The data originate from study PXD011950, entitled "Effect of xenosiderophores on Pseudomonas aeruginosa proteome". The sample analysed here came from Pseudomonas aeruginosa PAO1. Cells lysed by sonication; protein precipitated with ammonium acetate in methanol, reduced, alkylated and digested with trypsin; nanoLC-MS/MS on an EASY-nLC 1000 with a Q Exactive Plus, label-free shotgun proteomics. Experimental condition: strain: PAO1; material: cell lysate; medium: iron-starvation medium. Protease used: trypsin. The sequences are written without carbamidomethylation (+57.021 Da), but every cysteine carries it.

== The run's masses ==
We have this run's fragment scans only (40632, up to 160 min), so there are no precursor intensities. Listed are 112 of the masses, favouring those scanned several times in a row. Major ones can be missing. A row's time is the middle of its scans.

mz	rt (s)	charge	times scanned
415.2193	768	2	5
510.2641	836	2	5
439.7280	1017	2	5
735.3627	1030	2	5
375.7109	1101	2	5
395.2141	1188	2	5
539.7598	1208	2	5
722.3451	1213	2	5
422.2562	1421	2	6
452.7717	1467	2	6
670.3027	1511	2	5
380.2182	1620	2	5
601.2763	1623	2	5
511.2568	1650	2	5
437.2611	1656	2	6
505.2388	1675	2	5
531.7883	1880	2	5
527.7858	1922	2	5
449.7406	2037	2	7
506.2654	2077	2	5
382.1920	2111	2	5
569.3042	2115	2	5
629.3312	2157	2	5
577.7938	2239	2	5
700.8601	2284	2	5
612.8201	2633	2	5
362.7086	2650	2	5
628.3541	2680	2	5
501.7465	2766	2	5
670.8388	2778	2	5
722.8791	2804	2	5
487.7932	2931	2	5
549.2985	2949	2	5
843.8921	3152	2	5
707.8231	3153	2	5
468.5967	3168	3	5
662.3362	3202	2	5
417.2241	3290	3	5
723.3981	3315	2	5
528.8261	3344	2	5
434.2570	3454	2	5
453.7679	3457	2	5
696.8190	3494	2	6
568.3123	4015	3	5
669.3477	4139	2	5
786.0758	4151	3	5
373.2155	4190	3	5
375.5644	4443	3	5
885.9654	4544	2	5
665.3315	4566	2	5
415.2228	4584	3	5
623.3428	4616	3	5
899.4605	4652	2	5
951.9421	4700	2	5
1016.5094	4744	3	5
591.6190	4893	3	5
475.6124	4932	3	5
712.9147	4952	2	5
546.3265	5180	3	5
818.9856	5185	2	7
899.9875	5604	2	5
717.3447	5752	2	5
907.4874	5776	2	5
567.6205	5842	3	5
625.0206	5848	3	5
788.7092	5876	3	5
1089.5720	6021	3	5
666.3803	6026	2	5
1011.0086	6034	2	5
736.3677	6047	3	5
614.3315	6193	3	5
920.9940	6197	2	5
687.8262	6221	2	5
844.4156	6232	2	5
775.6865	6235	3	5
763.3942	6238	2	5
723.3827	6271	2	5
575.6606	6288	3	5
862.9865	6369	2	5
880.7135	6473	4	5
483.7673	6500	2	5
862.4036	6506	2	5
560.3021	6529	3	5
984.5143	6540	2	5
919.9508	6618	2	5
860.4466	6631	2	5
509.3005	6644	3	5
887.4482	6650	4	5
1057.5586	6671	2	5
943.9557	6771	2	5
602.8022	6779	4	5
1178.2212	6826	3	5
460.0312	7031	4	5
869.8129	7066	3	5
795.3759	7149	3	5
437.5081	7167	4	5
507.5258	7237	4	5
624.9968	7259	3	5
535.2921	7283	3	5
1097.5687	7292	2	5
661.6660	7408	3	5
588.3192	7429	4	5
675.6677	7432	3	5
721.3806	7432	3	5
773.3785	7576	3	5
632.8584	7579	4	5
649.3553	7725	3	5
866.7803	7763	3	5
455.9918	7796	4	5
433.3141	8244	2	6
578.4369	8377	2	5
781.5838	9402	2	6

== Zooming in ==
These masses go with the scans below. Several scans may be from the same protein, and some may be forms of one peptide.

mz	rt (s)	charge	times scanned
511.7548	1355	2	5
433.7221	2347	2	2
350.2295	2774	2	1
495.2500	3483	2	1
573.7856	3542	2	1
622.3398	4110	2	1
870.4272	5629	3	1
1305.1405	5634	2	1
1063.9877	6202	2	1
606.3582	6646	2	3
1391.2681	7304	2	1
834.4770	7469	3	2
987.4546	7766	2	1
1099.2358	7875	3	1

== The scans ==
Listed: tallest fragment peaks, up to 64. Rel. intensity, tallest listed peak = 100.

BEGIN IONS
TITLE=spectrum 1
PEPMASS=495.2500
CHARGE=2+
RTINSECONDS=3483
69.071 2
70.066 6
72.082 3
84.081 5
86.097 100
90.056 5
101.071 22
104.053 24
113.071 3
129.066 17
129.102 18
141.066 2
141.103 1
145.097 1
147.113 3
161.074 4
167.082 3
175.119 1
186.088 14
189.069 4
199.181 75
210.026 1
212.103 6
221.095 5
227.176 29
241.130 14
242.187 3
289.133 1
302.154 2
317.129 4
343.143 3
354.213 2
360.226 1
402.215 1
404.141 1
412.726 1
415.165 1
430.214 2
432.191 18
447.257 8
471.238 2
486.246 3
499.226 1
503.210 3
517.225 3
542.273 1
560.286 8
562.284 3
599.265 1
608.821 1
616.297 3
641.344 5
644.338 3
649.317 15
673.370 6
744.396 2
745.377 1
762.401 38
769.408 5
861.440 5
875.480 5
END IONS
Best match: GAGMIKPNMA
Est. probability: 0.99
From: Arginine biosynthesis bifunctional protein ArgJ (argJ, Q9HW04)
Matched peaks:
86.097: Imm-L/I
104.053: Imm-M
101.071: a2
432.191: y4
129.066: b2
186.088: b3
560.286: y5
70.066: Imm-P
212.103: int(PN)
673.370: y6
769.408: b8
861.440: y8
84.081: Imm-K-17
90.056: y1
221.095: y2
317.129: b4
161.074: int(GM-28)
189.069: int(GM)
242.187: int(IK)
486.246: precursor-18^2
343.143: int(PNM)
471.238: int(KPNM)
430.214: b5
302.154: int(GMI)
289.133: a4
415.165: y4-17
402.215: a5

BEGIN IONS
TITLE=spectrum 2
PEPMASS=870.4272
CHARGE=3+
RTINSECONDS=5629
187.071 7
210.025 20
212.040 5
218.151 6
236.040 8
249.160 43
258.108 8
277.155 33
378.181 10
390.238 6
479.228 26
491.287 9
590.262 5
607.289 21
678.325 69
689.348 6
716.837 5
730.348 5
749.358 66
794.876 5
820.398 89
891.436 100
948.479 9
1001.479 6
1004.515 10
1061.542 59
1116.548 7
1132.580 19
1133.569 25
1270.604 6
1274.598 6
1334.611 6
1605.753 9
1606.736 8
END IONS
Best match: YLLTNTGNANAGTGEAGLAAAAQTCAK
Est. probability: 0.99
From: Arginine biosynthesis bifunctional protein ArgJ (argJ, Q9HW04)
Matched peaks:
891.436: y9
820.398: y8
678.325: y6
749.358: y7
1061.542: y11
249.160: a2
277.155: b2
479.228: y4
1133.569: b11
607.289: y5
1132.580: y12
1004.515: y10
378.181: y3
948.479: b9
491.287: b4
1605.753: b17
258.108: int(GEA)
187.071: int(GE)
390.238: b3
218.151: y2
689.348: b6-17
1274.598: b13-17
730.348: y16-17^2
590.262: y5-17

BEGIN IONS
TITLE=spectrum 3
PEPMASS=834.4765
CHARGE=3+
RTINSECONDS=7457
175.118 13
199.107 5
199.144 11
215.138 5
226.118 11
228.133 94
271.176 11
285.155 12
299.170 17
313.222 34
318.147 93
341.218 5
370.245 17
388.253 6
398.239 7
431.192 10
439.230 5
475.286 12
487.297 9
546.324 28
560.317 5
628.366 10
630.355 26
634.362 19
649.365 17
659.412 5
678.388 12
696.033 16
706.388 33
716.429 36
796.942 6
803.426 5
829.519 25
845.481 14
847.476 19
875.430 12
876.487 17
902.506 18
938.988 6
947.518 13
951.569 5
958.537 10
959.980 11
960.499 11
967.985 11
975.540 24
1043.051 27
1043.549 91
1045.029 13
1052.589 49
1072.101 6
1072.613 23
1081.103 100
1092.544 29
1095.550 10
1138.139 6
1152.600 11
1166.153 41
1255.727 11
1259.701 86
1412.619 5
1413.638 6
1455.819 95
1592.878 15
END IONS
Best match: AVGLGPLSTLHPVPGFELGIASAGIK
Est. probability: 0.99
From: Arginine biosynthesis bifunctional protein ArgJ (argJ, Q9HW04)
Matched peaks:
1081.103: y22^2
1455.819: y15
228.133: b3
1259.701: y13
1052.589: y21^2
1166.153: y24^2
716.429: y8
313.222: a4
546.324: y6
630.355: y13^2
829.519: y9
370.245: y4-18
649.365: int(PLSTLH)
1592.878: y16
947.518: y19^2
475.286: y5
431.192: int(PGFE)
398.239: b5
388.253: y4
796.942: y16^2
1072.101: y22-18^2
341.218: b4
659.412: y7
439.230: int(STLH)
215.138: int(TL)

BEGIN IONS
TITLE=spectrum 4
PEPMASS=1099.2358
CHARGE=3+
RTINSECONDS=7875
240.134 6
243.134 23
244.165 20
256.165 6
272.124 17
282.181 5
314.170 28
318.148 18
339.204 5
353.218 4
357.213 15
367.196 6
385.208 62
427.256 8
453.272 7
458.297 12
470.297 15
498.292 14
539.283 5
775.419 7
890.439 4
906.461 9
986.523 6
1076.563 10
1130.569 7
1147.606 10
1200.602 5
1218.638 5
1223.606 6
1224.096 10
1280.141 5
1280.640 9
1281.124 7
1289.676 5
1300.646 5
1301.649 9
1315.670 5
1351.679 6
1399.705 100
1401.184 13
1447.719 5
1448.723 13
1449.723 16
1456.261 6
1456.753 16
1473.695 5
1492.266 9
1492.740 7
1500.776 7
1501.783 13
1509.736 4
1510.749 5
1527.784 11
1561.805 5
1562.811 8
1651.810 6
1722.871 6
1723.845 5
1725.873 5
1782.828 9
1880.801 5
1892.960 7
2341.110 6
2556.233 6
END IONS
Best match: IEAALPAALADLAEDRWAEAAAGIMTTDTLPK
Est. probability: 0.99
From: Arginine biosynthesis bifunctional protein ArgJ (argJ, Q9HW04)
Matched peaks:
1399.705: y27^2
385.208: b4
314.170: b3
243.134: b2
244.165: y2
272.124: int(EAA)
470.297: a5
357.213: a4
498.292: b5
458.297: y4
1147.606: y11
1076.563: y10
906.461: y8
1280.640: y24^2 iso1
1130.569: y21^2
775.419: y7
256.165: int(AAL)
240.134: int(PAA)
367.196: b4-18
1223.606: y23^2
539.283: int(PAALAD)
1315.670: y25^2
1280.141: y24^2
1289.676: y13
282.181: int(ALP)
1218.638: y12
353.218: int(AALP)

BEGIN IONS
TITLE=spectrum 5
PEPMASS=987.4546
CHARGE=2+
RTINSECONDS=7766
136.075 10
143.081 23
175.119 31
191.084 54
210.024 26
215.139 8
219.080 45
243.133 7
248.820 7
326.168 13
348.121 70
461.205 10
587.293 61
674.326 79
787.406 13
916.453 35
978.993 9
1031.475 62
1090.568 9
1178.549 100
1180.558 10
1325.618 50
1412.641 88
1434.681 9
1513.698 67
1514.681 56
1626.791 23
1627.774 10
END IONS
Best match: SMELTSFFDEISPWER
Est. probability: 0.99
From: GS catalytic domain-containing protein (PA3356, Q9HYP0)
Matched peaks:
1178.549: y9
1412.641: y11
674.326: y5
348.121: b3
1513.698: y12
1031.475: y8
587.293: y4
191.084: a2
1325.618: y10
219.080: b2
916.453: y7
175.119: y1
1626.791: y13
787.406: y6
461.205: b4
215.139: int(LT)
243.133: int(EL)

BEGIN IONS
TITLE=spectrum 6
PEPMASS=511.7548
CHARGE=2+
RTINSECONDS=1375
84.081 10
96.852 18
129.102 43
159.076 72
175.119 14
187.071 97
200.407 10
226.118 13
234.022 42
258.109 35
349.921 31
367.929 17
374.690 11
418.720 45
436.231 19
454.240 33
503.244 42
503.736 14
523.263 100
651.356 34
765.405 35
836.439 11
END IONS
Best match: DAANKSFNR
Est. probability: 0.99
From: Arginine biosynthesis bifunctional protein ArgJ (argJ, Q9HW04)
Matched peaks:
523.263: y4
187.071: b2
159.076: a2
418.720: y7^2
503.244: precursor-17^2
258.109: b3
765.405: y6
651.356: y5
454.240: y8^2
436.231: y3
175.119: y1
836.439: y7
374.690: y6-17^2
84.081: Imm-K-17

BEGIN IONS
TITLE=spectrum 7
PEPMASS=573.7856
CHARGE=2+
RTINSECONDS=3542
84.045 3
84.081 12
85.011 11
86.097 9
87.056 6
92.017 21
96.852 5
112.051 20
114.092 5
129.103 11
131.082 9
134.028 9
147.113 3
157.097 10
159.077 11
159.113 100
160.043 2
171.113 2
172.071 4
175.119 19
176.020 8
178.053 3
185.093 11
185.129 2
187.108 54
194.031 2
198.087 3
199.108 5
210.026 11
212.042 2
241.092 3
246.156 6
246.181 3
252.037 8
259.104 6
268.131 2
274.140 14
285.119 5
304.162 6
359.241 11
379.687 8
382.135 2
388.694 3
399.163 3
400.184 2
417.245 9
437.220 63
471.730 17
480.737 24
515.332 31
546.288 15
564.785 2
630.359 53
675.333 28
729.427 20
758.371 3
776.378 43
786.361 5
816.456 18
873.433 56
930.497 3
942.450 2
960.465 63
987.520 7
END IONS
Best match: SVSPTEELER
Est. probability: 0.99
From: Dihydropteroate synthase (folP, Q9HV49)
Matched peaks:
159.113: a2
437.220: y7^2
960.465: y8
873.433: y7
187.108: b2
776.378: y6
675.333: y5
480.737: y8^2
175.119: y1
471.730: y8-18^2
546.288: y4
274.140: b3
185.093: int(SP)
157.097: int(SP-28)
86.097: Imm-L/I
417.245: y3
379.687: y6-18^2
304.162: y2
199.108: int(PT)
84.045: Imm-E-18
388.694: y6^2
758.371: y6-18
942.450: y8-18
171.113: int(PT-28)
564.785: precursor-18^2
Further peaks fit a co-eluting peptide: ASGNSVDGVLAR, 2+, precursor 573.30. Ions: b2 159.077, y2 246.156, y3 359.241, y5 515.332, y6 630.359, y7 729.427, y8 816.456, y9 930.497, y10 987.520

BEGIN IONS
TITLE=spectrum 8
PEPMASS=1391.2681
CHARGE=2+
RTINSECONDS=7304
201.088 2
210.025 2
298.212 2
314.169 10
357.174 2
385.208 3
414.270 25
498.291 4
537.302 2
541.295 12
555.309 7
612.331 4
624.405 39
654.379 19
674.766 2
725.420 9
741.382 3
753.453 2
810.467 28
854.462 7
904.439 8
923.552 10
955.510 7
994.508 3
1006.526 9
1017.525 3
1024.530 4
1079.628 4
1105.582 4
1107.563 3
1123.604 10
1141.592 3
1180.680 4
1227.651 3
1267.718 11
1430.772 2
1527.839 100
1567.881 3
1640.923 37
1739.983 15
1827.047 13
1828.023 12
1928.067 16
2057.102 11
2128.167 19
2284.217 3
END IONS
Best match: LAELAGVAETSVLPYSTGVIGEPLPVAK
Est. probability: 0.98
From: Arginine biosynthesis bifunctional protein ArgJ (argJ, Q9HW04)
Matched peaks:
1527.839: y15
624.405: y6
1640.923: y16
810.467: y8
414.270: y4
2128.167: y21
654.379: b7
1928.067: y19
1739.983: y17
1827.047: y18
2057.102: y20
1267.718: y13
314.169: b3
1123.604: b12-18
923.552: y9
725.420: b8
955.510: b10
854.462: b9
555.309: b6
1079.628: y11
1024.530: b11-18
1180.680: y12
498.291: b5
1105.582: y22-17^2
2284.217: y23
385.208: int(AELA)
1141.592: b12
1430.772: y14
537.302: b6-18
753.453: y7
357.174: int(GVAE)
201.088: int(AE)

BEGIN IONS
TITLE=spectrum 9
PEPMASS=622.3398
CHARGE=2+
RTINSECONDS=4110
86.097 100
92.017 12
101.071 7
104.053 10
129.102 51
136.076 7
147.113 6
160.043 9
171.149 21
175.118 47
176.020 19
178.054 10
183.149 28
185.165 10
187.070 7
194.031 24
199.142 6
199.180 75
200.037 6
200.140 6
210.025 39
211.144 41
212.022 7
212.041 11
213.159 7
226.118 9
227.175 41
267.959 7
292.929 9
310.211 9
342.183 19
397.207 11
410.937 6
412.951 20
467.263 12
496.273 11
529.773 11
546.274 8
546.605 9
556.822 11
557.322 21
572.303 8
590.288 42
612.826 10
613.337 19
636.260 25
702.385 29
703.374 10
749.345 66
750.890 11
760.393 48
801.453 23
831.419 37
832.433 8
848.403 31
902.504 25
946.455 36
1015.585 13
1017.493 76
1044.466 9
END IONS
Best match: LLADAGISEAQR
Est. probability: 0.90
From: YjiS-like domain-containing protein (PA5446, Q9HTC1)
Matched peaks:
86.097: Imm-L/I
1017.493: y10
199.180: a2
760.393: y7
175.118: y1
590.288: y5
227.175: b2
946.455: y9
703.374: y6
187.070: int(AD)
101.071: Imm-Q

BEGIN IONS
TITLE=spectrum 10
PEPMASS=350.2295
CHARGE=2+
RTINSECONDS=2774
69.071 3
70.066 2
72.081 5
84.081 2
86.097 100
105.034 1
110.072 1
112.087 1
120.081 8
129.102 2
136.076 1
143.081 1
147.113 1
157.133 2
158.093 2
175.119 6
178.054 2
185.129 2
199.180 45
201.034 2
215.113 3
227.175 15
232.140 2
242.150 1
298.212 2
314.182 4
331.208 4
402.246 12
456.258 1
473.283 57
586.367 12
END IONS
Best match: ILAAVGR
Est. probability: 0.98
From: Arginine biosynthesis bifunctional protein ArgJ (argJ, Q9HW04)
Matched peaks:
86.097: Imm-L/I
473.283: y5
199.180: a2
227.175: b2
402.246: y4
586.367: y6
175.119: y1
72.081: Imm-V
331.208: y3
314.182: y3-17
215.113: y2-17
232.140: y2
185.129: int(LA)
157.133: int(LA-28)
298.212: b3
158.093: y1-17
112.087: Imm-R-17
456.258: y5-17
143.081: int(AA)
242.150: int(AAV)

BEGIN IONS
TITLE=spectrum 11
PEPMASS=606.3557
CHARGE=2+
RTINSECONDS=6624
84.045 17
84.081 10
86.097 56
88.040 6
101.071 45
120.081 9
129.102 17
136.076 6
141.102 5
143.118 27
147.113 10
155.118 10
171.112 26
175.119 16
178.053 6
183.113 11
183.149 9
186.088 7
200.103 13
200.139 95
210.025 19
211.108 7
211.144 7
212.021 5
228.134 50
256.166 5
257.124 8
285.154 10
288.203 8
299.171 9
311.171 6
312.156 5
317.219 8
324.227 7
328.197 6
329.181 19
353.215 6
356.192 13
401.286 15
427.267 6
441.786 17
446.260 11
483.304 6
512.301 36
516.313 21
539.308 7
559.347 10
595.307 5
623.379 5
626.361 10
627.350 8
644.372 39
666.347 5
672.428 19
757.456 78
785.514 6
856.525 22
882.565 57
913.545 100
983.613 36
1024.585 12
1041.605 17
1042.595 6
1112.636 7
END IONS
Best match: VAQGVLQDLLR
Est. probability: 0.90
From: Arginine biosynthesis bifunctional protein ArgJ (argJ, Q9HW04)
Matched peaks:
913.545: y8
757.456: y6
86.097: Imm-L/I
101.071: Imm-Q
644.372: y5
512.301: y9-18^2
143.118: a2
171.112: b2
856.525: y7
516.313: y4
1041.605: y9
84.045: Imm-Q-17
175.119: y1
401.286: y3
200.103: int(AQ)
356.192: b4
1024.585: y9-17
285.154: int(QGV)
626.361: y5-18
299.171: b3
257.124: int(AQG)
288.203: y2
627.350: y5-17
1112.636: y10
186.088: int(QG)
88.040: Imm-D
328.197: a4
Further peaks fit a co-eluting peptide: NITPILIEGLK, 2+, precursor 605.87. Ions: y1 147.113, b2 228.134, y3 317.219, b3 329.181, y4 446.260, y5 559.347, y6 672.428, y7 785.514, y8 882.565, y9 983.613

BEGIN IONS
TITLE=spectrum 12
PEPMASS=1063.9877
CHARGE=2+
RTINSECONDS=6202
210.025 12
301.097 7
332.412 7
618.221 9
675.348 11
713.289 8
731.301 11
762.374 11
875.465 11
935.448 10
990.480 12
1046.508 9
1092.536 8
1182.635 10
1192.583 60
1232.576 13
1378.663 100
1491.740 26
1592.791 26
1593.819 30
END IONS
Best match: GTCSETIWTTDLSHEYVK
Est. probability: 0.90
From: Arginine biosynthesis bifunctional protein ArgJ (argJ, Q9HW04)
Matched peaks:
1378.663: y11
1192.583: y10
1491.740: y12
1592.791: y13
990.480: y8
875.465: y7
731.301: b7-18
762.374: y6
675.348: y5
618.221: b6-18
301.097: b3-18

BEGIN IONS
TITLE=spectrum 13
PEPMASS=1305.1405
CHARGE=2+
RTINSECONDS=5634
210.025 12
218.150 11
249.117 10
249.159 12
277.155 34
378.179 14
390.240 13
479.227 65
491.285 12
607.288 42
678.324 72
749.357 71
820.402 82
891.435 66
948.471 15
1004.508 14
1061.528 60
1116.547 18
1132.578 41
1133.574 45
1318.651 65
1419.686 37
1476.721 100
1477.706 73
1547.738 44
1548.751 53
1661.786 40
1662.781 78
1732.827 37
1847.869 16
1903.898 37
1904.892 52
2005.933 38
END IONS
The same neutral mass as scan 2, in a different charge state and at about the same time. The peaks in common include that scan's y5, y6, y7, y8, y9, y10, y11 and y12.
Best match: YLLTNTGNANAGTGEAGLAAAAQTCAK
Est. probability: 0.99
From: Arginine biosynthesis bifunctional protein ArgJ (argJ, Q9HW04)
Matched peaks:
1476.721: y16
820.402: y8
1662.781: y18 iso1
1477.706: b15
678.324: y6
749.357: y7
891.435: y9
479.227: y4
1318.651: y14
1061.528: y11
1548.751: b16
1904.892: y21 iso1
1133.574: b11
1547.738: y17
607.288: y5
1132.578: y12
1661.786: y18
1903.898: y21
1419.686: y15
1732.827: y19
277.155: b2
1116.547: b11-17
948.471: b9
1004.508: y10
378.179: y3
390.240: b3
491.285: b4
249.159: a2
218.150: y2

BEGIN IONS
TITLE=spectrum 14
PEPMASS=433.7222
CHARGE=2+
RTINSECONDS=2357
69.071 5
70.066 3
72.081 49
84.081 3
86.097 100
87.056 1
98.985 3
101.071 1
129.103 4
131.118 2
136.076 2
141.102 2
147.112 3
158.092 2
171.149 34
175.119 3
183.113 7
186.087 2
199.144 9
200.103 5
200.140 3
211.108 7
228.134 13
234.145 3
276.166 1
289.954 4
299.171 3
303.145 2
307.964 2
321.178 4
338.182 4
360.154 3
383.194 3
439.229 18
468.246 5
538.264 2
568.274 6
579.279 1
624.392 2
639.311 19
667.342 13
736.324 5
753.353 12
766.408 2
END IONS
Best match: INAEYRT
Est. probability: 0.99
From: Arginine biosynthesis bifunctional protein ArgJ (argJ, Q9HW04)
Matched peaks:
86.097: Imm-L/I
639.311: y5
439.229: y3
228.134: b2
753.353: y6
211.108: b2-17
568.274: y4
736.324: y6-17
299.171: b3
200.140: a2
136.076: Imm-Y
158.092: int(NA-28)
186.087: int(NA)
276.166: y2
87.056: Imm-N
Further peaks fit a co-eluting peptide: VVAQFSSK, 2+, precursor 433.24. Ions: y1 147.112, b2 199.144, y2 234.145, y3 321.178, y4 468.246, y6 667.342, y7 766.408

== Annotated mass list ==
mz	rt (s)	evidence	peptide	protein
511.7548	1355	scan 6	DAANKSFNR	argJ
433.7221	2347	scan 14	INAEYRT	argJ
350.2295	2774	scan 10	ILAAVGR	argJ
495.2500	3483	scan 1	GAGMIKPNMA	argJ
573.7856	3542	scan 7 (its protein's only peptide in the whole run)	SVSPTEELER	folP (rests on one peptide)
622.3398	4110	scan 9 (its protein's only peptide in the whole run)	LLADAGISEAQR	YjiS-like domain-containing protein (Q9HTC1) (rests on one peptide)
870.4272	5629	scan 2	YLLTNTGNANAGTGEAGLAAAAQTCAK	argJ
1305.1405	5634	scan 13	YLLTNTGNANAGTGEAGLAAAAQTCAK	argJ
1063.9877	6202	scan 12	GTCSETIWTTDLSHEYVK	argJ
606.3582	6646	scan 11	VAQGVLQDLLR	argJ
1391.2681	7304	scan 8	LAELAGVAETSVLPYSTGVIGEPLPVAK	argJ
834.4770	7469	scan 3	AVGLGPLSTLHPVPGFELGIASAGIK	argJ
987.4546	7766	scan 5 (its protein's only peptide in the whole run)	SMELTSFFDEISPWER	GS catalytic domain-containing protein (Q9HYP0) (rests on one peptide)
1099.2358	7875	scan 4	IEAALPAALADLAEDRWAEAAAGIMTTDTLPK	argJ

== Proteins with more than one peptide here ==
- Scans 1, 2, 3, 4, 6, 8, 10, 11, 12, 13 and 14: 10 peptides of Arginine biosynthesis bifunctional protein ArgJ (argJ, Q9HW04). These scans cover residues 2-27, 72-158, 179-188, 200-219, 322-328 and 381-405 of its 405 residues.